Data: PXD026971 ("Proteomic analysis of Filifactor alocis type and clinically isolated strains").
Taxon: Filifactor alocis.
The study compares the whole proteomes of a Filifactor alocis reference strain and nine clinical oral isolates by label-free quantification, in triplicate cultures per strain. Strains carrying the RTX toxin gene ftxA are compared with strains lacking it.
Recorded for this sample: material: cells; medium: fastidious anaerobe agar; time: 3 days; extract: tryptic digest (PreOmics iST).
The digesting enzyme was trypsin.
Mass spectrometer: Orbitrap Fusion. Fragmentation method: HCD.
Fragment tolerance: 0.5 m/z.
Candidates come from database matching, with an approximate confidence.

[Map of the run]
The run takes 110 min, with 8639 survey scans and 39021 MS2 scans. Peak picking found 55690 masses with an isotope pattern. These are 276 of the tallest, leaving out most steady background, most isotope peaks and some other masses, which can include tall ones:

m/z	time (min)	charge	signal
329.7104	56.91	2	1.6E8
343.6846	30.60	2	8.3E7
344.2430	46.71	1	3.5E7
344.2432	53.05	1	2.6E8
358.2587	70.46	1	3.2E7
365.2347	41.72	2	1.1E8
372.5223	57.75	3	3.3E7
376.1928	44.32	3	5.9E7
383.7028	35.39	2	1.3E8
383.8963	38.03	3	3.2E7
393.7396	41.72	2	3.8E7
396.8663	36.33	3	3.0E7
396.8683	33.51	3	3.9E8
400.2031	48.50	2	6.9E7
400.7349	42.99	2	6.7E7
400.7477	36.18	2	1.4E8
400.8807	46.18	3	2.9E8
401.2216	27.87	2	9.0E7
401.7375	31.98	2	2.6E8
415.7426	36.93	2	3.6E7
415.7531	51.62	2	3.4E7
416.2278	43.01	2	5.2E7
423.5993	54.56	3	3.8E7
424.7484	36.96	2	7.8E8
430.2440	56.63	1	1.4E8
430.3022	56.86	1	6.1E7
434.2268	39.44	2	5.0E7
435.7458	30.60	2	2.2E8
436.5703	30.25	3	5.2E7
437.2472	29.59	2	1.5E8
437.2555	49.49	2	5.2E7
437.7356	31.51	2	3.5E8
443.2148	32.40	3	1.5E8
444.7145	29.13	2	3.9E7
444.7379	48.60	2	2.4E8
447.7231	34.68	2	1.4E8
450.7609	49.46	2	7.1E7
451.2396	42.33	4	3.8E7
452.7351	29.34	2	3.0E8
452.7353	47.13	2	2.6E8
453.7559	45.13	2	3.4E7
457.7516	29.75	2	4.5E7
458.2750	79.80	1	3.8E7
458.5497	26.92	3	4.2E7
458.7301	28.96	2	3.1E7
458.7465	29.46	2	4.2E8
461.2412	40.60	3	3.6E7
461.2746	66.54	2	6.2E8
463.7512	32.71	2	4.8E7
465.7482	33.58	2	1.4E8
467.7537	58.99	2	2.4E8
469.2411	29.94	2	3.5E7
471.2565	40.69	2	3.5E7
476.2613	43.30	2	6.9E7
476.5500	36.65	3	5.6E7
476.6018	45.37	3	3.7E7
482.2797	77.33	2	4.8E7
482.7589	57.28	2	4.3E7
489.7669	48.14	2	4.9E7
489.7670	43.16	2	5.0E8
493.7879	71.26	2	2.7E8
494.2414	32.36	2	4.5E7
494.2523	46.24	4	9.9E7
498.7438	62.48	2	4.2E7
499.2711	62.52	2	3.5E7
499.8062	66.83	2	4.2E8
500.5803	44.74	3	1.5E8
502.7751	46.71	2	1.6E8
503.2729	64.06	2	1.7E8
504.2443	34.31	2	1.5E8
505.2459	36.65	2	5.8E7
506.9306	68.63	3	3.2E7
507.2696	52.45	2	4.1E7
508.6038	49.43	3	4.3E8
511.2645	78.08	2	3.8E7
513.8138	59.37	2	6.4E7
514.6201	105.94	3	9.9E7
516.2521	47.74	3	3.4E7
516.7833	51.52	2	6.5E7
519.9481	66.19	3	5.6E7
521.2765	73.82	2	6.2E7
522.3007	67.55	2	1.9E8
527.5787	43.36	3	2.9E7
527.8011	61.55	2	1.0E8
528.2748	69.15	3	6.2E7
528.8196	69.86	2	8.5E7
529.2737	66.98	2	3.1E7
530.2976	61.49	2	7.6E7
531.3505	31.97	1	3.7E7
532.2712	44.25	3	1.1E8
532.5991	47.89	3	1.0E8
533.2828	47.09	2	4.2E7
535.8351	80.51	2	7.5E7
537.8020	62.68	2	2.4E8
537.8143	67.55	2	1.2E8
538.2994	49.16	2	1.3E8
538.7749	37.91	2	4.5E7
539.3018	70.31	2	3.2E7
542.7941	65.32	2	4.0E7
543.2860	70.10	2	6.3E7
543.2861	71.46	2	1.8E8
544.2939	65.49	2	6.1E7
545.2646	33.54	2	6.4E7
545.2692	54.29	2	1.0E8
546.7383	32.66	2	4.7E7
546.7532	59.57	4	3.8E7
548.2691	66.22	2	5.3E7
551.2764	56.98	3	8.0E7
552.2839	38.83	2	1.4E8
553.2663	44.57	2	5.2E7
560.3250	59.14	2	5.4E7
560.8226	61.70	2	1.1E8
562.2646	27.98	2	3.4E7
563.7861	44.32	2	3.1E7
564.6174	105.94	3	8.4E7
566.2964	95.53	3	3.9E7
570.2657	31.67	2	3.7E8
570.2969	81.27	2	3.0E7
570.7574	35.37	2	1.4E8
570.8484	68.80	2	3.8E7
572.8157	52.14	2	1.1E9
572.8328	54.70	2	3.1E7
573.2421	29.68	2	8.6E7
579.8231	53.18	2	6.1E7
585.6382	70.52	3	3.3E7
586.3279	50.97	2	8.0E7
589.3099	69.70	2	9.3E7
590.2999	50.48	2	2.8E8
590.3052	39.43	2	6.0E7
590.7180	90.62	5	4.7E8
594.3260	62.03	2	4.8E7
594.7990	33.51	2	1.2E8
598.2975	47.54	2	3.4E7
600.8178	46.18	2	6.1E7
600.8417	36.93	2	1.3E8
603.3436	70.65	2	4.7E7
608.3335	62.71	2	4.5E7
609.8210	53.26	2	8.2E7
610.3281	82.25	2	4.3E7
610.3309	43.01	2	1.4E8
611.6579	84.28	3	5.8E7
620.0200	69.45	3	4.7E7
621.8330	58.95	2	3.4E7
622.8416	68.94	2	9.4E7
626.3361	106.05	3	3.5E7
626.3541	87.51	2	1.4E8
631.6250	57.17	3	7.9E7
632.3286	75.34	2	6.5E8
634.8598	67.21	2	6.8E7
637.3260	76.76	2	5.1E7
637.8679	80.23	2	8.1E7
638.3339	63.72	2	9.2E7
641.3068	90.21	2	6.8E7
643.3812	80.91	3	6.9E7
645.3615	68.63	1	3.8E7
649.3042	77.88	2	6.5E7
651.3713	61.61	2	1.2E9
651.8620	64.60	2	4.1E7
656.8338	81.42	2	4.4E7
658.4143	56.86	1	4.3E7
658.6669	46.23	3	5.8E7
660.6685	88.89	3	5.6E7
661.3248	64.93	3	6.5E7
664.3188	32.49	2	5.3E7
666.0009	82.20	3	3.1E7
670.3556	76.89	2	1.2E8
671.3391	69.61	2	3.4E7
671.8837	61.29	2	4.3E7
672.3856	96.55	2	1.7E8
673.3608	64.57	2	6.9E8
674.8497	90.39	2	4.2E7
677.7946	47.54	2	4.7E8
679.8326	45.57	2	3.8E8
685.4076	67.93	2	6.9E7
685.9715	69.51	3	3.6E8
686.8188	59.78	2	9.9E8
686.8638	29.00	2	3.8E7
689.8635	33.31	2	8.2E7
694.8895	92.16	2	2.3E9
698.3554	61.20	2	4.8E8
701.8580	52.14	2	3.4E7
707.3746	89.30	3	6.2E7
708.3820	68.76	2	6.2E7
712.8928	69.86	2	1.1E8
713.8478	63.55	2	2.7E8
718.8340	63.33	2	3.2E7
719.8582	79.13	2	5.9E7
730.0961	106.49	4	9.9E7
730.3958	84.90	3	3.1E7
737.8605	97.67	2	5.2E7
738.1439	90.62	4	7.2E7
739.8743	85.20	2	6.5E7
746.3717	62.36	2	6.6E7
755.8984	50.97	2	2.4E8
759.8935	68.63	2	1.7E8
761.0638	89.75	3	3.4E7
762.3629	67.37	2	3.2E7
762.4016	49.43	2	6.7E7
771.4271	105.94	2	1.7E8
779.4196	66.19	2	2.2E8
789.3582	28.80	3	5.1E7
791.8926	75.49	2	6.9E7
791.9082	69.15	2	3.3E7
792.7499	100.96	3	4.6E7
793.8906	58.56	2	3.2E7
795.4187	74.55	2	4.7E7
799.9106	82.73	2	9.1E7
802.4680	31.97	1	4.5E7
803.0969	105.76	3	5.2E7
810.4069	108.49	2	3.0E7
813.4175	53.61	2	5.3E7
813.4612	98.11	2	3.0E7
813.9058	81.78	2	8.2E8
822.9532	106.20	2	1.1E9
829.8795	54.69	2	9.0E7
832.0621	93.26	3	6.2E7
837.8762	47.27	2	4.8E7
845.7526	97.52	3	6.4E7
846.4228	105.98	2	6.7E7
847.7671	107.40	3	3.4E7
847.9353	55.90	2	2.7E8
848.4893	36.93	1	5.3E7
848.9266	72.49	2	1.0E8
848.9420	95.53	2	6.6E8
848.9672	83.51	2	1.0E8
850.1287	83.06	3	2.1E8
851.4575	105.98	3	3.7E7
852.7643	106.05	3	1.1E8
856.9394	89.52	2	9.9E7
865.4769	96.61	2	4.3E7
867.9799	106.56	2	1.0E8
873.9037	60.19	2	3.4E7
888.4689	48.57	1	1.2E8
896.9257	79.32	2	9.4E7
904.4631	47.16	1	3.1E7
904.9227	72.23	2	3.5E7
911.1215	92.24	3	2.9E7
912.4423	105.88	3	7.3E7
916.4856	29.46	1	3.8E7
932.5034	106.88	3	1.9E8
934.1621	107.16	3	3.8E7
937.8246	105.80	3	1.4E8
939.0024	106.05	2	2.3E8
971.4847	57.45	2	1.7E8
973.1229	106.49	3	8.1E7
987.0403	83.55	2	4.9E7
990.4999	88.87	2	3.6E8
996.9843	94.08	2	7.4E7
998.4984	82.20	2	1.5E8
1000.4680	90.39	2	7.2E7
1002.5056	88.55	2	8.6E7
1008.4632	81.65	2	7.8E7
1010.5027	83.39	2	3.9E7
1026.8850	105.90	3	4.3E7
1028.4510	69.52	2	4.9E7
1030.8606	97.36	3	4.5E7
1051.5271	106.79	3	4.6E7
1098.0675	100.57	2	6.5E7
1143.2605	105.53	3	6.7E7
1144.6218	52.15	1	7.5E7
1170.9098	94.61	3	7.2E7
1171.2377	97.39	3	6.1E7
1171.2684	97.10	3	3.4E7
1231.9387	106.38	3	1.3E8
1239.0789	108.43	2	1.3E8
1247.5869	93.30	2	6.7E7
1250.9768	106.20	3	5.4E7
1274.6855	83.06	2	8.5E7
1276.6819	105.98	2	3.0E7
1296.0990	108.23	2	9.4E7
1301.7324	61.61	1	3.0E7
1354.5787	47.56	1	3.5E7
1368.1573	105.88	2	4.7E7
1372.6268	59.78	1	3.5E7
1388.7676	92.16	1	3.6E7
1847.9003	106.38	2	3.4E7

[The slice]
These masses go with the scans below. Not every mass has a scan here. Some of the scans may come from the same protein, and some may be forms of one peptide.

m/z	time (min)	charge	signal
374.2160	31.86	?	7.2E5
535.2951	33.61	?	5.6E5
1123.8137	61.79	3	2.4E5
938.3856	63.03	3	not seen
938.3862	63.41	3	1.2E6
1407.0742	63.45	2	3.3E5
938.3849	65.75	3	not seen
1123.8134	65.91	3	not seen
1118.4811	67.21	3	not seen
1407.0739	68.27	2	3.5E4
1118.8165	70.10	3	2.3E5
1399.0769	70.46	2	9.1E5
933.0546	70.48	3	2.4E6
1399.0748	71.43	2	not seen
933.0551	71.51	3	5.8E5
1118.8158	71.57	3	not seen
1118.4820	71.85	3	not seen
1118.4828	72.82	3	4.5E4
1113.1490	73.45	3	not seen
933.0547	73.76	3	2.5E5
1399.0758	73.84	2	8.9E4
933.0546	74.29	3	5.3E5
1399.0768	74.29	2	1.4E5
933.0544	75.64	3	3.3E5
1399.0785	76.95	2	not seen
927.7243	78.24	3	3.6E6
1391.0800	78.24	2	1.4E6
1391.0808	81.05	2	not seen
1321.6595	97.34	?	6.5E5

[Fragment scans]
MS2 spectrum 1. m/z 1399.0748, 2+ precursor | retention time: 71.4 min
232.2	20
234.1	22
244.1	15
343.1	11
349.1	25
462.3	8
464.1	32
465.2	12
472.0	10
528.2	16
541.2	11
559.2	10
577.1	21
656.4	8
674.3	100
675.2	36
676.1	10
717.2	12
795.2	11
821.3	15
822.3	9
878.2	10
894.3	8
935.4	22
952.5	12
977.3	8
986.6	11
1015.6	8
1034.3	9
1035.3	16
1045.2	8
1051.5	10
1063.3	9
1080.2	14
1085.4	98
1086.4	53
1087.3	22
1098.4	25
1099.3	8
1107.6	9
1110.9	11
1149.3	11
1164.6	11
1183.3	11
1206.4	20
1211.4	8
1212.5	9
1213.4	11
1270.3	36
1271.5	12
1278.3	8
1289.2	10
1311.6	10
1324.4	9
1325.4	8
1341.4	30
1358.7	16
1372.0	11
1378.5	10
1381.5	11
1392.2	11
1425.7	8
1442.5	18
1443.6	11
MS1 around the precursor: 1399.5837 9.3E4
Possible sequences:
1) GVSMSDGTTDFQETAGDYNM[Oxidation]PIDDSK	0.99
Protein: ABC transporter, substrate-binding protein, family 5 (HMPREF0389_00804, D6GQ29)
Marked peaks: y2 (234.1), b3 (244.1), y3 (349.1), b5 (462.3), y4 (464.1), y4 iso1 (465.2), b6-H2O or y5-H2O (559.2), b6 or y5 (577.1), y6 (674.3), y6 iso1 (675.2), b8-H2O (717.2), y7 (821.3), y7 iso1 (822.3), y8 (935.4), y9 or b11 (1098.4), y20++ (1110.9), y10 (1213.4), y11 (1270.3), y11 iso1 (1271.5), y12 (1341.4), y13 (1442.5), y13 iso1 (1443.6)

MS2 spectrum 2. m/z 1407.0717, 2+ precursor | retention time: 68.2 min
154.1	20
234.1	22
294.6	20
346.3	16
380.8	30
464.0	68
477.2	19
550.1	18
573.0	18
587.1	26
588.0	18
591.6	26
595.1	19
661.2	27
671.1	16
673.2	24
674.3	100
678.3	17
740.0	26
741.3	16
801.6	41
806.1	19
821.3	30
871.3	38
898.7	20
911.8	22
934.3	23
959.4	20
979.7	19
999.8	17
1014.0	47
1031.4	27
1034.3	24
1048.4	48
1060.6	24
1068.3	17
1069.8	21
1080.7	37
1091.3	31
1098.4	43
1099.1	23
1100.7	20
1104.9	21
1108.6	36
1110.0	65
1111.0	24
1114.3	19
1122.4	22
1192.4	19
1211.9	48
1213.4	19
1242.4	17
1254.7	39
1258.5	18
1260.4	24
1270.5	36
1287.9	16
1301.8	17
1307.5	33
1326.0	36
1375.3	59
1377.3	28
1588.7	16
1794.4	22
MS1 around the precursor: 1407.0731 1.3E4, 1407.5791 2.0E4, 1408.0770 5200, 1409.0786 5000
Compared with scan 1, the neutral mass is about 15.99 Da heavier. Recurring here: scan 1's y2, y4, y6, y7, y10 and y11.
Possible sequences:
1) GVSM[Oxidation]SDGTTDFQETAGDYNM[Oxidation]PIDDSK	0.90
Protein: ABC transporter, substrate-binding protein, family 5 (HMPREF0389_00804, D6GQ29)
Marked peaks: y2 (234.1), y4 (464.0), y6 (674.3), y7 (821.3), y9 (1098.4), b11 (1114.3), y22++ (1211.9), y10 (1213.4), b12 (1242.4), y11 (1270.5)

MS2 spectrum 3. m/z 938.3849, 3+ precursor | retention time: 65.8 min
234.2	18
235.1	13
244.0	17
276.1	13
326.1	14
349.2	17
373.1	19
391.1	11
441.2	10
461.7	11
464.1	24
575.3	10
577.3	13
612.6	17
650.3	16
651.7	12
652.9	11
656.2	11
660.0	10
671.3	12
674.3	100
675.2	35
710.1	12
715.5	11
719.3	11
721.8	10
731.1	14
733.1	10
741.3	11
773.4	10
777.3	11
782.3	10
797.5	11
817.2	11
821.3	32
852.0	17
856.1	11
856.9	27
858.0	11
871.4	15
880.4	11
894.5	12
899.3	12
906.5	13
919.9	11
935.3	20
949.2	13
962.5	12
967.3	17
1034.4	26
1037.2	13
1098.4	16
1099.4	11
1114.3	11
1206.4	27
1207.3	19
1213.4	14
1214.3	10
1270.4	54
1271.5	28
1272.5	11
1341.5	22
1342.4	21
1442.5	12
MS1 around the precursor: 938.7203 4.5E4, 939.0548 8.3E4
Same neutral mass as scan 2, in a different charge state, but 2 min earlier. The peaks in common include scan 2's b11, y2, y4, y6, y7, y9, y10 and y11.
Possible sequences:
1) GVSM[Oxidation]SDGTTDFQETAGDYNM[Oxidation]PIDDSK	0.99
Protein: ABC transporter, substrate-binding protein, family 5 (HMPREF0389_00804, D6GQ29)
Marked peaks: y2 (234.2), b3 (244.0), b4-H2O (373.1), b4 (391.1), y4 (464.1), y5 (577.3), y6-H2O (656.2), y12++ (671.3), y6 (674.3), y6 iso1 (675.2), y13++ (721.8), b8-H2O (733.1), y7 (821.3), y8 (935.3), b10-H2O (949.2), b10 (967.3), y9 (1098.4), y9 iso1 (1099.4), b11 (1114.3), y10 (1213.4), y10 iso1 (1214.3), y11 (1270.4), y11 iso1 (1271.5), y12 (1341.5), y12 iso1 (1342.4), y13 (1442.5)

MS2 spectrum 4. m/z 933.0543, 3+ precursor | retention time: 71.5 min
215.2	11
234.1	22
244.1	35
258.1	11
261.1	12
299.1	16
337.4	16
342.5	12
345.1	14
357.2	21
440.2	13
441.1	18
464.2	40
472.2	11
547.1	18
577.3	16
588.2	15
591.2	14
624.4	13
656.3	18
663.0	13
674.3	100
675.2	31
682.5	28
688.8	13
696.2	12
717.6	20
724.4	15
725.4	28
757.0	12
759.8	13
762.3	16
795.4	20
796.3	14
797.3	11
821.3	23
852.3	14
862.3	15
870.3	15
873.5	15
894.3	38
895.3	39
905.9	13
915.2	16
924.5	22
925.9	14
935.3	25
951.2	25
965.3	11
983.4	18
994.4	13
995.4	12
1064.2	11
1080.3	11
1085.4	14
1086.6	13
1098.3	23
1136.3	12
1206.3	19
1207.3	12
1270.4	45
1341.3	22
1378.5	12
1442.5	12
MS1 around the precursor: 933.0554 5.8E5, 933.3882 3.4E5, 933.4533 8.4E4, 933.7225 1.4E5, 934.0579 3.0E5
The same neutral mass as scan 1, at another charge and at about the same time. Recurring here: that scan's y2, y4, y6, y7, y8, y11, y12 and y13.
Possible sequences:
1) GVSMSDGTTDFQETAGDYNM[Oxidation]PIDDSK	0.90
Protein: ABC transporter, substrate-binding protein, family 5 (HMPREF0389_00804, D6GQ29)
Marked peaks: y2 (234.1), b3 (244.1), y4 (464.2), y6-H2O (656.3), y6 (674.3), y6 iso1 (675.2), y7 (821.3), y8 (935.3), b10 (951.2), b11-H2O or y9-H2O (1080.3), y9 or b11 (1098.3), y11 (1270.4), y12 (1341.3), y13 (1442.5)

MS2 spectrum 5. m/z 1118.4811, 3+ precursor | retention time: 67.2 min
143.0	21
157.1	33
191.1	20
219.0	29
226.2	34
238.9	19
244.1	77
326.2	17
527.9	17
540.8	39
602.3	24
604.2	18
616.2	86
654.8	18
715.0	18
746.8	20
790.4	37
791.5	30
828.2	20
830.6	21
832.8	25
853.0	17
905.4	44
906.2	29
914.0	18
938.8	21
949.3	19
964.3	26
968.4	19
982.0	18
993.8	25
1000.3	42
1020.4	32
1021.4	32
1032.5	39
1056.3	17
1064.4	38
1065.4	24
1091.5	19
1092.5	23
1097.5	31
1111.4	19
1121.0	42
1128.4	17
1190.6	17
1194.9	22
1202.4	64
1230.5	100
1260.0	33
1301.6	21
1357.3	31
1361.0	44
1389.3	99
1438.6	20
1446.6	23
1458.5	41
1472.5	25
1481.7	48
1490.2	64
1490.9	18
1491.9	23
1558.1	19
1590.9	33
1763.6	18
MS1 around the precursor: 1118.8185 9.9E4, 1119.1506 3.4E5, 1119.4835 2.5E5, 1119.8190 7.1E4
Relative to scan 4, the neutral mass is about 556.28 Da heavier. The peaks in common include scan 4's b3. Moved by the same mass: that scan's y2 to 790.4 (y7 here), y4 to 1020.4 (y9 here), y6 to 1230.5 (y11 here), y8 to 1491.9 (y13 here).
Possible sequences:
1) GVSMSDGTTDFQETAGDYNM[Oxidation]PIDDSKVEEAK	0.99
Protein: ABC transporter, substrate-binding protein, family 5 (HMPREF0389_00804, D6GQ29)
Marked peaks: b2 (157.1), b3-H2O (226.2), y4++ (238.9), b3 (244.1), b7-H2O or y11++ (616.2), y13++ or y20-H2O+++ (746.8), y7 (790.4), y8 (905.4), y8 iso1 (906.2), y16++ (914.0), y17++ (949.3), y27+++ (993.8), y18++ (1000.3), y9 (1020.4), y19++ (1064.4), b21++ (1111.4), y20++ (1128.4), y21++ (1202.4), y11 (1230.5), y22++ (1260.0), y24++ (1361.0), y25++ (1389.3), b14-H2O (1438.6), y26++ (1446.6), y27++ (1490.2), y13 (1491.9)

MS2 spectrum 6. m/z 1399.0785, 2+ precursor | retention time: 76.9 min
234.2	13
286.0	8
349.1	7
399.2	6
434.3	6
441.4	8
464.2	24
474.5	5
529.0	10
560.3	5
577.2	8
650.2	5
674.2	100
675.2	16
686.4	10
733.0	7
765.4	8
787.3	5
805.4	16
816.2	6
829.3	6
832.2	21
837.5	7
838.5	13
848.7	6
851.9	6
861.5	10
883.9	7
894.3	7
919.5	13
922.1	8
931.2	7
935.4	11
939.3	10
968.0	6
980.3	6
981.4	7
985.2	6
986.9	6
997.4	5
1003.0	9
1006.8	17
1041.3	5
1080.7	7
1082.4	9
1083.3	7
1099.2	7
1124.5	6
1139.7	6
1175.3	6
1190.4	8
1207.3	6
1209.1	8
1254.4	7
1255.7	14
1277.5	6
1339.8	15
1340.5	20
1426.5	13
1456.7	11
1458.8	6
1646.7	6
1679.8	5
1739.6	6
The same neutral mass as scan 4, in a different charge state, but 5 min later. A modification may sit on another residue here, which would move the fragments between the two sites. The peaks in common include that scan's y2, y4 and y6.
Possible sequences:
1) GVSM[Oxidation]SDGTTDFQETAGDYNMPIDDSK	0.99
Protein: ABC transporter, substrate-binding protein, family 5 (HMPREF0389_00804, D6GQ29)
Marked peaks: y2 (234.2), y3 (349.1), y4 (464.2), y5-NH3 (560.3), y5 (577.2), b7 (650.2), y6 (674.2), y6 iso1 (675.2), y7-H2O (787.3), y7 (805.4), y8 (919.5), a10 (939.3), y9 (1082.4), y9 iso1 (1083.3), y11 (1254.4), y23++ (1277.5), y13 (1426.5)

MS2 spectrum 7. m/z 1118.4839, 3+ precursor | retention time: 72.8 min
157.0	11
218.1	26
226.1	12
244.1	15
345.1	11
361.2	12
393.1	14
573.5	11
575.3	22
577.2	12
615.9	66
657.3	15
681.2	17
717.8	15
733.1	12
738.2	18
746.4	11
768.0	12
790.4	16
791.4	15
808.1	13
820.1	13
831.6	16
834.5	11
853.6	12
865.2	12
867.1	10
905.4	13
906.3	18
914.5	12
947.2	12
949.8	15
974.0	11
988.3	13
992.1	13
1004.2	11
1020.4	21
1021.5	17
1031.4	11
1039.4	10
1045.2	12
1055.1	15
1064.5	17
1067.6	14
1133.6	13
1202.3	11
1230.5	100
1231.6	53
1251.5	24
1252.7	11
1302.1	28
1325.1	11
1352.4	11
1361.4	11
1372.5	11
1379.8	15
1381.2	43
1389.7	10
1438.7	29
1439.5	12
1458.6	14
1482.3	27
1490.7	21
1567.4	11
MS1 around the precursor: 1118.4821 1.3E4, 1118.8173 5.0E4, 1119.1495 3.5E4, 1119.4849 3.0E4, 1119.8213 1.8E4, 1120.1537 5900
The same precursor as scan 5, but 6 min later. A modification may sit on another residue here, which would move the fragments between the two sites. Recurring here: scan 5's b2, b3, y7, y8, y9 and y11.
Possible sequences:
1) GVSM[Oxidation]SDGTTDFQETAGDYNMPIDDSKVEEAK	0.99
Protein: ABC transporter, substrate-binding protein, family 5 (HMPREF0389_00804, D6GQ29)
Marked peaks: b2 (157.0), y2 (218.1), b3-H2O (226.1), b3 (244.1), y5 (575.3), y11++ (615.9), y7 (790.4), y8 (905.4), y16++ (906.3), y18++ (992.1), y9 (1020.4), y9 iso1 (1021.5), y10 (1133.6), y11 (1230.5), y11 iso1 (1231.6), y22++ (1251.5), y23++ (1302.1), y24++ (1352.4), y25++ (1381.2), y26++ (1438.7), y13-NH3 (1458.6), y27++ (1482.3)

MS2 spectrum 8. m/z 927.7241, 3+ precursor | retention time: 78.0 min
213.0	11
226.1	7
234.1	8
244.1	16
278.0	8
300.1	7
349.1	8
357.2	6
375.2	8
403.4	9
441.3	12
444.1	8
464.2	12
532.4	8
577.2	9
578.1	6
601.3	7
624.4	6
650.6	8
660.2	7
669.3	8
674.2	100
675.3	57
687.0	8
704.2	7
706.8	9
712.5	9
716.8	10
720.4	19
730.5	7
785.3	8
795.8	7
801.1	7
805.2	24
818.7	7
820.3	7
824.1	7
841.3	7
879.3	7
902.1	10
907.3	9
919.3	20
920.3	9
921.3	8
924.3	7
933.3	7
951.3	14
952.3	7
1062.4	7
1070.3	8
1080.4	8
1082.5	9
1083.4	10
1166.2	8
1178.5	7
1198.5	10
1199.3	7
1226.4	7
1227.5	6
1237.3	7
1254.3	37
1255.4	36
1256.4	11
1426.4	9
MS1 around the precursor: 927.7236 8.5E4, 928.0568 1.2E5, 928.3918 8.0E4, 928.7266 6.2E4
Against scan 1, this peptide measures about 15.98 Da lighter. The peaks in common include scan 1's b3, y2, y3, y4 and y6. Moved by the same mass: scan 1's y7 to 805.2, y8 to 919.3, y11 to 1254.3, y13 to 1426.4.
Possible sequences:
1) GVSMSDGTTDFQETAGDYNMPIDDSK	0.99
Protein: ABC transporter, substrate-binding protein, family 5 (HMPREF0389_00804, D6GQ29)
Marked peaks: b3-H2O (226.1), y2 (234.1), b3 (244.1), y3 (349.1), b4-H2O (357.2), b4 (375.2), y7++ (403.4), b5-H2O (444.1), y4 (464.2), y5 or b6 (577.2), b13-H2O++ (669.3), y6 (674.2), y6 iso1 (675.3), y7 (805.2), b17-H2O++ (841.3), y16-NH3++ or y16-H2O++ (907.3), y8 (919.3), y8 iso1 (920.3), b10-H2O (933.3), b10 (951.3), b10 iso1 (952.3), a11 (1070.3), b11-H2O (1080.4), y9 (1082.5), a12 (1198.5), b12 (1226.4), b12 iso1 (1227.5), y11-NH3 (1237.3), y11 (1254.3), y11 iso1 (1255.4), y13 (1426.4)

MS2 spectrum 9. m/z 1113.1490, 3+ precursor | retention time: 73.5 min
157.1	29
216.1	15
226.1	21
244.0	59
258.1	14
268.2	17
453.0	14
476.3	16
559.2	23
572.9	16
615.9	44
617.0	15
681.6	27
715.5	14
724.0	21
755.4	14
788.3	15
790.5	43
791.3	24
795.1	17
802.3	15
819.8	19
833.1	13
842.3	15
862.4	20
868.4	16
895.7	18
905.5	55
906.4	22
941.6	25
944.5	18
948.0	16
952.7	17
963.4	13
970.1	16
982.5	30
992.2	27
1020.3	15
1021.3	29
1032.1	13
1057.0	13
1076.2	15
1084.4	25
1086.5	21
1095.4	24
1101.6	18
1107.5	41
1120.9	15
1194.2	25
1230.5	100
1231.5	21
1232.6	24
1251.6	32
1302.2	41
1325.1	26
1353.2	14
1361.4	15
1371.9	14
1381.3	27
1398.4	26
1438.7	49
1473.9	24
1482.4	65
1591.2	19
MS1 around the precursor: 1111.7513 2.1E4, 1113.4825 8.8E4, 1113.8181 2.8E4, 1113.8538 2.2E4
Relative to scan 5, the neutral mass is about 16.00 Da lighter. The peaks in common include scan 5's b2, b3, y7, y8 and y11. Shifted by that mass, divided by the ion's charge: scan 5's y17++ to 941.6, y18++ to 992.2, y20++ to 1120.9, y21++ to 1194.2, y22++ to 1251.6.
Possible sequences:
1) GVSMSDGTTDFQETAGDYNMPIDDSKVEEAK	0.99
Protein: ABC transporter, substrate-binding protein, family 5 (HMPREF0389_00804, D6GQ29)
Marked peaks: b2 (157.1), a3 (216.1), b3-H2O (226.1), b3 (244.0), y4 (476.3), b6-H2O (559.2), y11++ (615.9), y12++ (681.6), b15-H2O++ (755.4), y7 (790.5), y7 iso1 (791.3), y15-H2O++ or y23+++ (868.4), y8 (905.5), y8 iso1 (906.4), y17++ (941.6), y18++ (992.2), p-H2O+++ (1107.5), y20++ (1120.9), y21++ (1194.2), y11 (1230.5), y11 iso1 (1231.5), y22++ (1251.6), y23++ (1302.2), y25++ (1381.3), y26++ (1438.7), y27++ (1482.4), y29++ (1591.2)

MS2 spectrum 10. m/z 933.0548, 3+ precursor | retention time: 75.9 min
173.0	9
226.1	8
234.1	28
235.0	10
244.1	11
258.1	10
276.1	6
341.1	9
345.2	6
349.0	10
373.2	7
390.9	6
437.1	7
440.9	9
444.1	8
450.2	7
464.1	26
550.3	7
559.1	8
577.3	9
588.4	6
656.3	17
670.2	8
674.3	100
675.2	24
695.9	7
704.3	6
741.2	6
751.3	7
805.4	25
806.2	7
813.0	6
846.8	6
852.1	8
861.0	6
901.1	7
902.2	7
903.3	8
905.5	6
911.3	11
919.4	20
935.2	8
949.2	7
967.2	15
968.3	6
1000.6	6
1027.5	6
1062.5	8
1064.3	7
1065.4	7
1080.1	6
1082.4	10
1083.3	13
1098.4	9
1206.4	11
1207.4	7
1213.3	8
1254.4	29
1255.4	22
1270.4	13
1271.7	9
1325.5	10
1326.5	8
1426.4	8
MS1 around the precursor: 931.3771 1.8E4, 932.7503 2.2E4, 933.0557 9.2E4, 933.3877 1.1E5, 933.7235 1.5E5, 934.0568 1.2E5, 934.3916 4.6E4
Same neutral mass as scan 6, at another charge. Recurring here: scan 6's y3, y4, y5, y6, y7, y8, y9 and y11.
Possible sequences:
1) GVSM[Oxidation]SDGTTDFQETAGDYNMPIDDSK	0.99
Protein: ABC transporter, substrate-binding protein, family 5 (HMPREF0389_00804, D6GQ29)
Marked peaks: b3-H2O (226.1), y2 (234.1), b3 (244.1), y3 (349.0), b4-H2O (373.2), a5 (450.2), y4 (464.1), y5-H2O (559.1), y5 (577.3), y6-H2O (656.3), y6 (674.3), y6 iso1 (675.2), b8 (751.3), y7 (805.4), y7 iso1 (806.2), b9 (852.1), y8 (919.4), b10-H2O (949.2), b10 (967.2), b10 iso1 (968.3), b20++ (1062.5), y9 (1082.4), y11 (1254.4), y11 iso1 (1255.4), y12 (1325.5), y12 iso1 (1326.5)

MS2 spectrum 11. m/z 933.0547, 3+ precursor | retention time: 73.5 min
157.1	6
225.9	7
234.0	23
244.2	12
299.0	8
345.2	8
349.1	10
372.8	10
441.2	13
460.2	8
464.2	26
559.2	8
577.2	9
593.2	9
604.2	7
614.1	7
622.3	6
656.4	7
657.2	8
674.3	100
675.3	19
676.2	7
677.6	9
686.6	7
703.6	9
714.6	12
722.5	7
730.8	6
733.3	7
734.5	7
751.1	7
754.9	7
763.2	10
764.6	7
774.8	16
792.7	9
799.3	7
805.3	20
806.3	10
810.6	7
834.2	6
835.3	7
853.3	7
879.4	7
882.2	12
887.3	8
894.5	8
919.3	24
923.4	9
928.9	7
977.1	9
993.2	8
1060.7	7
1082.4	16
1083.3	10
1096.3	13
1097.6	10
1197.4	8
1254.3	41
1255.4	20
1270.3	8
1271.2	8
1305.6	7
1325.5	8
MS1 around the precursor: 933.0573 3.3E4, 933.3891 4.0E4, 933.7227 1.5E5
The same neutral mass as scan 6, at another charge, but 3 min earlier. Recurring here: scan 6's y3, y4, y5, y6, y7, y8, y9 and y11.
Possible sequences:
1) GVSM[Oxidation]SDGTTDFQETAGDYNMPIDDSK	0.99
Protein: ABC transporter, substrate-binding protein, family 5 (HMPREF0389_00804, D6GQ29)
Marked peaks: b2 (157.1), b3-H2O (225.9), y2 (234.0), b3 (244.2), y3 (349.1), y4 (464.2), y5-H2O (559.2), y5 (577.2), b6 (593.2), y6-NH3 (657.2), y6 (674.3), y6 iso1 (675.3), b8-H2O (733.3), b8 (751.1), b15-H2O++ (763.2), y7 (805.3), y7 iso1 (806.3), b9-H2O (834.2), y8 (919.3), y9 (1082.4), y9 iso1 (1083.3), b11-H2O (1096.3), y10 (1197.4), y11 (1254.3), y11 iso1 (1255.4), y12 (1325.5)

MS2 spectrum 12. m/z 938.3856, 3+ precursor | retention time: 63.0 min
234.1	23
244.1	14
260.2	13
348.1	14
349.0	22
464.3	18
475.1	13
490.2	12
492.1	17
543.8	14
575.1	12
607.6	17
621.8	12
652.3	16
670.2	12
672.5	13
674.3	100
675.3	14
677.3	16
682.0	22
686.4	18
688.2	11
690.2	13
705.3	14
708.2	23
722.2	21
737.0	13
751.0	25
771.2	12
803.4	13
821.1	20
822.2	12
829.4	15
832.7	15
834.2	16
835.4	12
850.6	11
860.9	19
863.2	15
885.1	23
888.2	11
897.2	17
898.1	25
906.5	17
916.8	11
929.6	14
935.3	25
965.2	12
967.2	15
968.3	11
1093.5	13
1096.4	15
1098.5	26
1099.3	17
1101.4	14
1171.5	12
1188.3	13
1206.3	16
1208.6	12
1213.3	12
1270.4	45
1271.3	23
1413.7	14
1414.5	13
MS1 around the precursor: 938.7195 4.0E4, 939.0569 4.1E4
Same precursor as scan 3, but 3 min earlier. Shared peaks include that scan's y2, y4, y6, y8, y9, y10, y11 and y13++.
Possible sequences:
1) GVSM[Oxidation]SDGTTDFQETAGDYNM[Oxidation]PIDDSK	0.99
Protein: ABC transporter, substrate-binding protein, family 5 (HMPREF0389_00804, D6GQ29)
Marked peaks: y2 (234.1), b3 (244.1), y3 (349.0), y4 (464.3), b6-H2O (575.1), y6 (674.3), y6 iso1 (675.3), b13-H2O++ (677.3), b13++ (686.4), y13++ (722.2), b14++ (737.0), b8 (751.0), b9-H2O (834.2), y15++ (850.6), y8 (935.3), b10 (967.2), b10 iso1 (968.3), b11-H2O (1096.4), y9 (1098.5), y9 iso1 (1099.3), y10 (1213.3), y11 (1270.4), y11 iso1 (1271.3)

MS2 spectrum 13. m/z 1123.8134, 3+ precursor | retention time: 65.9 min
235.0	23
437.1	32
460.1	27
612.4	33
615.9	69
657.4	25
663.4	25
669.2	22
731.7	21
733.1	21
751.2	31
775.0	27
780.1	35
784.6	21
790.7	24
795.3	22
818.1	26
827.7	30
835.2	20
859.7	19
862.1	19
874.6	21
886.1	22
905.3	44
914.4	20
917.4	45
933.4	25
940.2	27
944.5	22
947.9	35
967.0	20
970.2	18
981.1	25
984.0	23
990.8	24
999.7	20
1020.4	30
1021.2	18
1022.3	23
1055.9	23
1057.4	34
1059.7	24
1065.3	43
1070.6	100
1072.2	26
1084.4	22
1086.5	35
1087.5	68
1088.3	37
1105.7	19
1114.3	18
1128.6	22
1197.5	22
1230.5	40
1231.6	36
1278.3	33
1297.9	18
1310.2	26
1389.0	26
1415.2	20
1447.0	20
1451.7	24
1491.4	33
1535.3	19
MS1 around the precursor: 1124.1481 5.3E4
Relative to scan 7, this peptide measures about 15.99 Da heavier. Recurring here: scan 7's y8, y9, y11 and y11++. Shifted by that mass, divided by the ion's charge: that scan's y16++ to 914.4, y18++ to 999.7, y23++ to 1310.2.
Possible sequences:
1) GVSM[Oxidation]SDGTTDFQETAGDYNM[Oxidation]PIDDSKVEEAK	0.90
Protein: ABC transporter, substrate-binding protein, family 5 (HMPREF0389_00804, D6GQ29)
Marked peaks: b5-H2O (460.1), y11++ (615.9), b8-H2O (733.1), b8 (751.2), y14++ (827.7), y8 (905.3), y16++ (914.4), y18-H2O++ (990.8), y18++ (999.7), y9 (1020.4), b20++ (1070.6), b11 (1114.3), y20++ (1128.6), y11 (1230.5), y11 iso1 (1231.6), y23++ (1310.2), y25++ or b26-H2O++ (1389.0)

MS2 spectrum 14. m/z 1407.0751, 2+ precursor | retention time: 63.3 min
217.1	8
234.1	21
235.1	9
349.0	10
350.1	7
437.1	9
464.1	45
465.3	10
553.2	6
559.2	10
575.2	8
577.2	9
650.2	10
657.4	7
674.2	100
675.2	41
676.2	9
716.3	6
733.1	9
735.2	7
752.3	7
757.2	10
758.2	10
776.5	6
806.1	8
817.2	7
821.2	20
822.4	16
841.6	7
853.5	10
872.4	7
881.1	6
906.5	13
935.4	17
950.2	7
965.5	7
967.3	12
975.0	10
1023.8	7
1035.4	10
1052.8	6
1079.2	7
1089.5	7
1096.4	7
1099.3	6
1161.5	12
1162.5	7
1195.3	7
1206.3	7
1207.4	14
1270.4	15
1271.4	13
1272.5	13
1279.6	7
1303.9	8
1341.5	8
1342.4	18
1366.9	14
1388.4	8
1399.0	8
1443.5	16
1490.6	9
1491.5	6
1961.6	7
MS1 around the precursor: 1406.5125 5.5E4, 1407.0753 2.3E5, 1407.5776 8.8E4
Same neutral mass as scan 12, at another charge and at about the same time. Recurring here: that scan's b10, y2, y3, y4, y6, y8 and y11.
Possible sequences:
1) GVSM[Oxidation]SDGTTDFQETAGDYNM[Oxidation]PIDDSK	0.90
Protein: ABC transporter, substrate-binding protein, family 5 (HMPREF0389_00804, D6GQ29)
Marked peaks: y2-NH3 (217.1), y2 (234.1), y3 (349.0), y4 (464.1), y5-H2O (559.2), b6-H2O (575.2), y5 (577.2), b7 (650.2), y6 (674.2), y6 iso1 (675.2), b8-H2O (733.1), y7 (821.2), y8 (935.4), b10 (967.3), b11-H2O (1096.4), y10-H2O (1195.3), y11 (1270.4), y11 iso1 (1271.4), y12 (1341.5)

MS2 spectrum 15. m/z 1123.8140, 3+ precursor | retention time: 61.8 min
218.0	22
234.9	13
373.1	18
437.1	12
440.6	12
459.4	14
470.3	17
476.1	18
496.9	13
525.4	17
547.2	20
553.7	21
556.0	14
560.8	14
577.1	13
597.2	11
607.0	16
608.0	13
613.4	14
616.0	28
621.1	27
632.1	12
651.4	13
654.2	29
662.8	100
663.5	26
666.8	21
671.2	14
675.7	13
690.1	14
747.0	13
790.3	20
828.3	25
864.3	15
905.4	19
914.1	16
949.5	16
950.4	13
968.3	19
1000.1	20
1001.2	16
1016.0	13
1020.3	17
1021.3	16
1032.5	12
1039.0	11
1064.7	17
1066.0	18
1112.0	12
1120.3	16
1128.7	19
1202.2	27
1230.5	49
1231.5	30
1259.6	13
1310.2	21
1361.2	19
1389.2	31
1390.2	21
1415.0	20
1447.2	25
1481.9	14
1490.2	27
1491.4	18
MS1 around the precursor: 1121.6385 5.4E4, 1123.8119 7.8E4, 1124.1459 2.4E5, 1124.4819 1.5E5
The same precursor as scan 13, but 4 min earlier. Recurring here: that scan's y8, y9, y11, y11++, y16++, y18++, y20++ and y23++.
Possible sequences:
1) GVSM[Oxidation]SDGTTDFQETAGDYNM[Oxidation]PIDDSKVEEAK	0.99
Protein: ABC transporter, substrate-binding protein, family 5 (HMPREF0389_00804, D6GQ29)
Marked peaks: y2 (218.0), b4-H2O (373.1), y4 (476.1), y11++ (616.0), b7-H2O (632.1), y7 (790.3), y8 (905.4), y16++ (914.1), y17++ (949.5), y18++ (1000.1), y9 (1020.3), y19++ (1064.7), y20++ (1128.7), y21++ (1202.2), y11 (1230.5), y11 iso1 (1231.5), y22++ (1259.6), y23++ (1310.2), y25++ (1389.2), y27++ (1490.2)

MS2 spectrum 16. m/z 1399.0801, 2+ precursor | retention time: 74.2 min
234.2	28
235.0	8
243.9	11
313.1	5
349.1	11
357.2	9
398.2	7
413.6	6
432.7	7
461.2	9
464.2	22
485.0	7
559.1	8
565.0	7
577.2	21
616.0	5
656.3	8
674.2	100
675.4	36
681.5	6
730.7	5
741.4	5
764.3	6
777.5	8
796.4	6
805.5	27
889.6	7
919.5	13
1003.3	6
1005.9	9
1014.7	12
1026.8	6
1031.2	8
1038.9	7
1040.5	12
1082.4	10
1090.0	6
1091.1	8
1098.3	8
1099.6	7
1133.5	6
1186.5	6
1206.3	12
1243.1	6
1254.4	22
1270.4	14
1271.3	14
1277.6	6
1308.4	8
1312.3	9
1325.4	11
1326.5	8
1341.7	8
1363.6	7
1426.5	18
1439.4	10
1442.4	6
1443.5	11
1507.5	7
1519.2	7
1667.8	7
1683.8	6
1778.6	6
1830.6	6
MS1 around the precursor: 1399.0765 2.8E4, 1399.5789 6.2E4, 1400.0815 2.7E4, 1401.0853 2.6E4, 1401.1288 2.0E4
The same neutral mass as scan 10, at another charge, but 2 min earlier. Recurring here: that scan's y4, y5, y6, y7, y8, y9, y11 and y12.
Possible sequences:
1) GVSM[Oxidation]SDGTTDFQETAGDYNMPIDDSK	0.99
Protein: ABC transporter, substrate-binding protein, family 5 (HMPREF0389_00804, D6GQ29)
Marked peaks: y2 (234.2), b3 (243.9), y3 (349.1), y4 (464.2), y5-H2O (559.1), a6 (565.0), y5 (577.2), y6-H2O (656.3), y6 (674.2), y6 iso1 (675.4), y7 (805.5), y8 (919.5), y9 (1082.4), y11 (1254.4), y23++ (1277.6), y12-NH3 (1308.4), y12 (1325.4), y12 iso1 (1326.5), y13 (1426.5), y15 (1683.8), y16 (1830.6)

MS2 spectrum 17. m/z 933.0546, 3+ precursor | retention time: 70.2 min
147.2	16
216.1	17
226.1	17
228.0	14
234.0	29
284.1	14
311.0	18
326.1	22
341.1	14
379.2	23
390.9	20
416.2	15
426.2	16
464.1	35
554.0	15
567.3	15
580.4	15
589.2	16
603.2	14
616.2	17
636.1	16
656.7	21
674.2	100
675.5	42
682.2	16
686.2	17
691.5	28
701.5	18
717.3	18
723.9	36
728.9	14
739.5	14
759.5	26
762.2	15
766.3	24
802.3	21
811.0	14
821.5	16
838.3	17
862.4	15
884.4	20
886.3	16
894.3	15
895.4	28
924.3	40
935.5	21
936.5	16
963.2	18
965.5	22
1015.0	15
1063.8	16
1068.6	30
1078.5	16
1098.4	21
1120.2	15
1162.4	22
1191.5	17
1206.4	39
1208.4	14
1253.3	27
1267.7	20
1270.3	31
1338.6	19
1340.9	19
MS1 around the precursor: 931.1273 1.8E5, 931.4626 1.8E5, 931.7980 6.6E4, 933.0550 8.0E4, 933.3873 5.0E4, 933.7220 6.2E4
Same precursor as scan 11, but 3 min earlier. A modification may sit on another residue here, which would move the fragments between the two sites. Shared peaks include scan 11's y2, y4 and y6.
Possible sequences:
1) GVSMSDGTTDFQETAGDYNM[Oxidation]PIDDSK	0.90
Protein: ABC transporter, substrate-binding protein, family 5 (HMPREF0389_00804, D6GQ29)
Marked peaks: y1 (147.2), a3 or y2-H2O (216.1), b3-H2O (226.1), y2 (234.0), y4 (464.1), y6 (674.2), b14++ (728.9), y16++ (924.3), y8 (935.5), y8 iso1 (936.5), y9 or b11 (1098.4), b12-H2O (1208.4), y11 (1270.3)

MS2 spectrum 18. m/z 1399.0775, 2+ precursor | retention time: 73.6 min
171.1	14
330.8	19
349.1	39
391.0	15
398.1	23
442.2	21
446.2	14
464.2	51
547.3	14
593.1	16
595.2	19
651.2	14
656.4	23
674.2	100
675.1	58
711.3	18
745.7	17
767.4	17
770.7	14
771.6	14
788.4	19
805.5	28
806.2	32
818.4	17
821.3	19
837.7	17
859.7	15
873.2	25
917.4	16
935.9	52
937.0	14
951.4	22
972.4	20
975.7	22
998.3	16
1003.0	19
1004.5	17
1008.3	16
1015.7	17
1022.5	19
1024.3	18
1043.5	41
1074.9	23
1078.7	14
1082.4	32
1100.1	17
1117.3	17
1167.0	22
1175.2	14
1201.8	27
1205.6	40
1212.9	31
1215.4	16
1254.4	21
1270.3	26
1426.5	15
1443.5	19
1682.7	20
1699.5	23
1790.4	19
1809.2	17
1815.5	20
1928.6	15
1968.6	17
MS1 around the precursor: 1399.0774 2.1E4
The same neutral mass as scan 11, in a different charge state and at about the same time. Shared peaks include scan 11's b6, y3, y4, y6, y7, y9 and y11.
Possible sequences:
1) GVSM[Oxidation]SDGTTDFQETAGDYNMPIDDSK	0.75
2) GVSMSDGTTDFQETAGDYNM[Oxidation]PIDDSK	0.15
Too few site-determining ions to place the modification firmly.
Protein: ABC transporter, substrate-binding protein, family 5 (HMPREF0389_00804, D6GQ29)
Marked peaks (first sequence): y3 (349.1), b4 (391.0), y4-H2O (446.2), y4 (464.2), b6 (593.1), y6-H2O (656.4), y6 (674.2), y6 iso1 (675.1), y7-NH3 (788.4), y7 (805.5), y9 (1082.4), y11 (1254.4), y13 (1426.5)

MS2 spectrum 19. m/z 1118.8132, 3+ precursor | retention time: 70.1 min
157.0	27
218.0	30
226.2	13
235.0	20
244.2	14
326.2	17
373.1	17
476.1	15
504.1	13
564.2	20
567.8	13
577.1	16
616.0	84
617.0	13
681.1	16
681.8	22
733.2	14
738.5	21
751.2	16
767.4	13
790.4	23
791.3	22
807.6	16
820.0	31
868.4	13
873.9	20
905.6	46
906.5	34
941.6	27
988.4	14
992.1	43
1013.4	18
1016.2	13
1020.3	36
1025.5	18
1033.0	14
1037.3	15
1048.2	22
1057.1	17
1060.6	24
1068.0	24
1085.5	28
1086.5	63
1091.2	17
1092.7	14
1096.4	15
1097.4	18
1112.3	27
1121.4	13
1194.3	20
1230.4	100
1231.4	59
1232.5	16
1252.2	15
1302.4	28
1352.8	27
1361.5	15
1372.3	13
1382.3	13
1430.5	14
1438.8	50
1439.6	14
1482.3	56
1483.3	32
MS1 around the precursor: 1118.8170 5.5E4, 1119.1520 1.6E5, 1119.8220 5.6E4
Relative to scan 7, the neutral mass is about 0.99 Da heavier. Recurring here: scan 7's y9, y11, y11++, y18++, y23++, y24++, y26++ and y27++.
Possible sequences:
1) GVSM[Oxidation]SDGTTDFQETAGDYN[Deamidated]MPIDDSKVEEAK	0.60
2) GVSM[Oxidation]SDGTTDFQ[Deamidated]ETAGDYNMPIDDSKVEEAK	0.15
3) GVSM[Oxidation]SDGTTDFQETAGDYNMPIDDSKVEEAK as its M+1 isotope	0.10
4) other	0.15
Protein: ABC transporter, substrate-binding protein, family 5 (HMPREF0389_00804, D6GQ29)
Marked peaks (first sequence): b2 (157.0), y2 (218.0), b3 (244.2), b4-H2O (373.1), y4 (476.1), y11++ (616.0), b8-H2O (733.2), b8 (751.2), y7 (790.4), y8 (905.6), y17++ (941.6), b19-H2O++ (988.4), y18++ (992.1), y9 (1020.3), y19++ (1057.1), b11-H2O (1096.4), y20++ (1121.4), y21++ (1194.3), y11 (1230.4), y11 iso1 (1231.4), y22++ (1252.2), y23++ (1302.4), y24++ (1352.8), y12 (1361.5), y26++ (1438.8), y27++ (1482.3)

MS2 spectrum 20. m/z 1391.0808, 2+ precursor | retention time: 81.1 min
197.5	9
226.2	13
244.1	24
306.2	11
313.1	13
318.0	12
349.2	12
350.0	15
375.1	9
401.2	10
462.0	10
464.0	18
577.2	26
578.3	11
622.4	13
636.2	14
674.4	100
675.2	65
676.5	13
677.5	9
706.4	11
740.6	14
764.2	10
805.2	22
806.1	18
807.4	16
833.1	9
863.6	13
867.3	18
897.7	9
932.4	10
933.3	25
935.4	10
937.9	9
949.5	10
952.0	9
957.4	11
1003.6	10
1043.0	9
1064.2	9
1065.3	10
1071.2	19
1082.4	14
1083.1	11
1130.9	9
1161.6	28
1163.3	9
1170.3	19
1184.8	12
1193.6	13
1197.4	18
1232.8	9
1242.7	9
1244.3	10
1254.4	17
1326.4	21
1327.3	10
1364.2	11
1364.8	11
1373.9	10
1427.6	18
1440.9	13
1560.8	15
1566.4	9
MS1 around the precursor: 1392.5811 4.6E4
The same neutral mass as scan 8, in a different charge state, but 3 min later. Shared peaks include scan 8's b3, b4, y4, y6, y7, y9 and y11.
Possible sequences:
1) GVSMSDGTTDFQETAGDYNMPIDDSK	0.90
Protein: ABC transporter, substrate-binding protein, family 5 (HMPREF0389_00804, D6GQ29)
Marked peaks: b3 (244.1), b4 (375.1), b5 (462.0), y4 (464.0), b6 or y5 (577.2), y6 (674.4), y7 (805.2), b10-H2O (933.3), y9 (1082.4), y10 (1197.4), y11 (1254.4)

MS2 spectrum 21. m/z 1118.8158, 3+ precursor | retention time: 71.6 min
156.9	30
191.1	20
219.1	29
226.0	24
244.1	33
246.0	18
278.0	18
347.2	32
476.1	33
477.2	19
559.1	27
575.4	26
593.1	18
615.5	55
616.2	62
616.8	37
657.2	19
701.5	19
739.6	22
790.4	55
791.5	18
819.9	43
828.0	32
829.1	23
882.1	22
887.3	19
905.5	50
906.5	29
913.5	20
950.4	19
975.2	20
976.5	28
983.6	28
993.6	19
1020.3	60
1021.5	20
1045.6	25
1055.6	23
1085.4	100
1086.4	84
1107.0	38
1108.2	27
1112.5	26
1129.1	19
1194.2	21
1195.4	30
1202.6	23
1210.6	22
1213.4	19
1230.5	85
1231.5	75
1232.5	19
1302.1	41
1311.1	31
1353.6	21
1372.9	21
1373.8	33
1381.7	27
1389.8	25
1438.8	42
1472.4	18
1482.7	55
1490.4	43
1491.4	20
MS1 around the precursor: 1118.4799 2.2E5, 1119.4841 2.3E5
Possible sequences:
1) GVSM[Oxidation]SDGTTDFQETAGDYNMPIDDSKVEEAK as its M+1 isotope	0.80
2) other	0.20
Protein: ABC transporter, substrate-binding protein, family 5 (HMPREF0389_00804, D6GQ29), if the peptide is right
Marked peaks: b2 (156.9), b3-H2O (226.0), b3 (244.1), y3 (347.2), y4 (476.1), y5 (575.4), b6 (593.1), y7 (790.4), y7 iso1 (791.5), y14++ (819.9), y8 (905.5), y8 iso1 (906.5), y9 (1020.3), y9 iso1 (1021.5), p-H2O+++ (1112.5), y21++ (1194.2), y11 (1230.5), y11 iso1 (1231.5), y23++ (1302.1), y26++ (1438.8), b14 (1472.4)

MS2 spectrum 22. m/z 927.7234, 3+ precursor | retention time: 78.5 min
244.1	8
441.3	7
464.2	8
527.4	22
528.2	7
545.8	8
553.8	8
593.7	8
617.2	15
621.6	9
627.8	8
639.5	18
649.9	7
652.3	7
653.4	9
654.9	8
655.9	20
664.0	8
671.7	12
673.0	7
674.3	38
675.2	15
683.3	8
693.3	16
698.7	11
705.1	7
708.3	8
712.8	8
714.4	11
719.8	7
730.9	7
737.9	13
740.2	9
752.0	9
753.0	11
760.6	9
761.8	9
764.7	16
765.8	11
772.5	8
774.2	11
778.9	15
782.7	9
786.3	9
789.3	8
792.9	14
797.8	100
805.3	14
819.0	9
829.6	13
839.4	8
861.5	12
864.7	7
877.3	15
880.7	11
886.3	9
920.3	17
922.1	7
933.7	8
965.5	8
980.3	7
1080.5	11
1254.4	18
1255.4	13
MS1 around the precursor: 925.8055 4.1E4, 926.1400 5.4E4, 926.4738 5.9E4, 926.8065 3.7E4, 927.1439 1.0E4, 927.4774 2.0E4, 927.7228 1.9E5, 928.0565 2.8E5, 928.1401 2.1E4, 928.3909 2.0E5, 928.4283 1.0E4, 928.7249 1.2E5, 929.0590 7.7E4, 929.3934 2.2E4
Same neutral mass as scan 20, in a different charge state, but 3 min earlier. Recurring here: that scan's b3, y4, y6, y7 and y11.
Possible sequences:
1) GVSMSDGTTDFQETAGDYNMPIDDSK	0.60
2) other	0.40
Protein: ABC transporter, substrate-binding protein, family 5 (HMPREF0389_00804, D6GQ29), if the peptide is right
Marked peaks: b3 (244.1), y4 (464.2), y11++ (627.8), y6 (674.3), y6 iso1 (675.2), b14-H2O++ (719.8), b15++ (764.7), b16++ (792.9), y7 (805.3), b11-H2O (1080.5), y11 (1254.4), y11 iso1 (1255.4)

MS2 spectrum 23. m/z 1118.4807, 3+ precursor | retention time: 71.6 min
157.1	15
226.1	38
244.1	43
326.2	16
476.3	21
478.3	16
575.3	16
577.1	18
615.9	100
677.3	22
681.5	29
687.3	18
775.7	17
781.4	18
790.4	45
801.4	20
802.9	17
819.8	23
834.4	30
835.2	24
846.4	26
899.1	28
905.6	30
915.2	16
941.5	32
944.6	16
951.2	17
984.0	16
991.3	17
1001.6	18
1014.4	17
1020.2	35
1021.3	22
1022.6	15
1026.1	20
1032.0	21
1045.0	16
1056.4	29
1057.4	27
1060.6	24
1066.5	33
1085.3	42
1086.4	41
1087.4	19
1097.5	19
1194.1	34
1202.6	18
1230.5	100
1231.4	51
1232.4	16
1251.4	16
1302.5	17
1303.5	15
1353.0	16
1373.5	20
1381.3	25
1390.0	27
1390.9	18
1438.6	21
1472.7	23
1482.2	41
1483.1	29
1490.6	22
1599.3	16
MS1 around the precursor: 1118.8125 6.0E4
Same precursor as scan 5, but 4 min later. A modification may sit on another residue here, which would move the fragments between the two sites. The peaks in common include that scan's b2, b3, y7, y8, y9 and y11.
Possible sequences:
1) GVSM[Oxidation]SDGTTDFQETAGDYNMPIDDSKVEEAK	0.99
Protein: ABC transporter, substrate-binding protein, family 5 (HMPREF0389_00804, D6GQ29)
Marked peaks: b2 (157.1), b3-H2O (226.1), b3 (244.1), y4 (476.3), b5 (478.3), y5 (575.3), y11++ (615.9), y12++ (681.5), y7 (790.4), y14++ (819.8), b9-H2O (834.4), y8 (905.6), y17++ (941.5), y9 (1020.2), y9 iso1 (1021.3), y19++ (1056.4), y29+++ (1066.5), y21++ (1194.1), y11 (1230.5), y11 iso1 (1231.4), y22++ (1251.4), y23++ (1302.5), y24++ (1353.0), y25++ or b26-H2O++ (1381.3), b26++ (1390.0), y26++ (1438.6), b14 (1472.7), y27++ (1482.2), y29++ (1599.3)

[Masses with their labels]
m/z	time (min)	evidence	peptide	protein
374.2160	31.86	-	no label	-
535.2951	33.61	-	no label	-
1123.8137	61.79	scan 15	GVSM[Oxidation]SDGTTDFQETAGDYNM[Oxidation]PIDDSKVEEAK	ABC transporter, substrate-binding protein, family 5 (D6GQ29)
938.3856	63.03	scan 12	GVSM[Oxidation]SDGTTDFQETAGDYNM[Oxidation]PIDDSK	ABC transporter, substrate-binding protein, family 5 (D6GQ29)
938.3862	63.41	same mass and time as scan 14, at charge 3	GVSM[Oxidation]SDGTTDFQETAGDYNM[Oxidation]PIDDSK	ABC transporter, substrate-binding protein, family 5 (D6GQ29)
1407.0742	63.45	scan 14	GVSM[Oxidation]SDGTTDFQETAGDYNM[Oxidation]PIDDSK	ABC transporter, substrate-binding protein, family 5 (D6GQ29)
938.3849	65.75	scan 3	GVSM[Oxidation]SDGTTDFQETAGDYNM[Oxidation]PIDDSK	ABC transporter, substrate-binding protein, family 5 (D6GQ29)
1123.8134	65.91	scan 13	GVSM[Oxidation]SDGTTDFQETAGDYNM[Oxidation]PIDDSKVEEAK	ABC transporter, substrate-binding protein, family 5 (D6GQ29)
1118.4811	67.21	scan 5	GVSMSDGTTDFQETAGDYNM[Oxidation]PIDDSKVEEAK	ABC transporter, substrate-binding protein, family 5 (D6GQ29)
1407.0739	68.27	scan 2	GVSM[Oxidation]SDGTTDFQETAGDYNM[Oxidation]PIDDSK	ABC transporter, substrate-binding protein, family 5 (D6GQ29)
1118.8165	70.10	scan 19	GVSM[Oxidation]SDGTTDFQETAGDYN[Deamidated]MPIDDSKVEEAK (modification uncertain)	ABC transporter, substrate-binding protein, family 5 (D6GQ29)
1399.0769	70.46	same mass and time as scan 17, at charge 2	GVSMSDGTTDFQETAGDYNM[Oxidation]PIDDSK	ABC transporter, substrate-binding protein, family 5 (D6GQ29)
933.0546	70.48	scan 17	GVSMSDGTTDFQETAGDYNM[Oxidation]PIDDSK	ABC transporter, substrate-binding protein, family 5 (D6GQ29)
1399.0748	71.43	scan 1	GVSMSDGTTDFQETAGDYNM[Oxidation]PIDDSK	ABC transporter, substrate-binding protein, family 5 (D6GQ29)
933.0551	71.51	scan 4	GVSMSDGTTDFQETAGDYNM[Oxidation]PIDDSK	ABC transporter, substrate-binding protein, family 5 (D6GQ29)
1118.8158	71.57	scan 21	GVSM[Oxidation]SDGTTDFQETAGDYNMPIDDSKVEEAK as its M+1 isotope (uncertain)	ABC transporter, substrate-binding protein, family 5 (D6GQ29), if the peptide is right
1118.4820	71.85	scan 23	GVSM[Oxidation]SDGTTDFQETAGDYNMPIDDSKVEEAK	ABC transporter, substrate-binding protein, family 5 (D6GQ29)
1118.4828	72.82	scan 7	GVSM[Oxidation]SDGTTDFQETAGDYNMPIDDSKVEEAK	ABC transporter, substrate-binding protein, family 5 (D6GQ29)
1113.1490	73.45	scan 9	GVSMSDGTTDFQETAGDYNMPIDDSKVEEAK	ABC transporter, substrate-binding protein, family 5 (D6GQ29)
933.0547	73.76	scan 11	GVSM[Oxidation]SDGTTDFQETAGDYNMPIDDSK	ABC transporter, substrate-binding protein, family 5 (D6GQ29)
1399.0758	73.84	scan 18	GVSM[Oxidation]SDGTTDFQETAGDYNMPIDDSK (site uncertain)	ABC transporter, substrate-binding protein, family 5 (D6GQ29)
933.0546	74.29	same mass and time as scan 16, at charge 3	GVSM[Oxidation]SDGTTDFQETAGDYNMPIDDSK	ABC transporter, substrate-binding protein, family 5 (D6GQ29)
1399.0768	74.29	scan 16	GVSM[Oxidation]SDGTTDFQETAGDYNMPIDDSK	ABC transporter, substrate-binding protein, family 5 (D6GQ29)
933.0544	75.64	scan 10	GVSM[Oxidation]SDGTTDFQETAGDYNMPIDDSK	ABC transporter, substrate-binding protein, family 5 (D6GQ29)
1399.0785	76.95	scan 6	GVSM[Oxidation]SDGTTDFQETAGDYNMPIDDSK	ABC transporter, substrate-binding protein, family 5 (D6GQ29)
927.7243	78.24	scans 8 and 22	GVSMSDGTTDFQETAGDYNMPIDDSK	ABC transporter, substrate-binding protein, family 5 (D6GQ29)
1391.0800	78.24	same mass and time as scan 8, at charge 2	GVSMSDGTTDFQETAGDYNMPIDDSK	ABC transporter, substrate-binding protein, family 5 (D6GQ29)
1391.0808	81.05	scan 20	GVSMSDGTTDFQETAGDYNMPIDDSK	ABC transporter, substrate-binding protein, family 5 (D6GQ29)
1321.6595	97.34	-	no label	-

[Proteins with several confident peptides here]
- Scans 1, 2, 3, 4, 5, 6, 7, 8, 9, 10, 11, 12, 13, 14, 15, 16, 17, 18, 19, 20 and 23: 2 peptides of ABC transporter, substrate-binding protein, family 5 (HMPREF0389_00804, D6GQ29). These scans cover residues 343-373 of its 543 residues. Scans 21 and 22 may belong here too.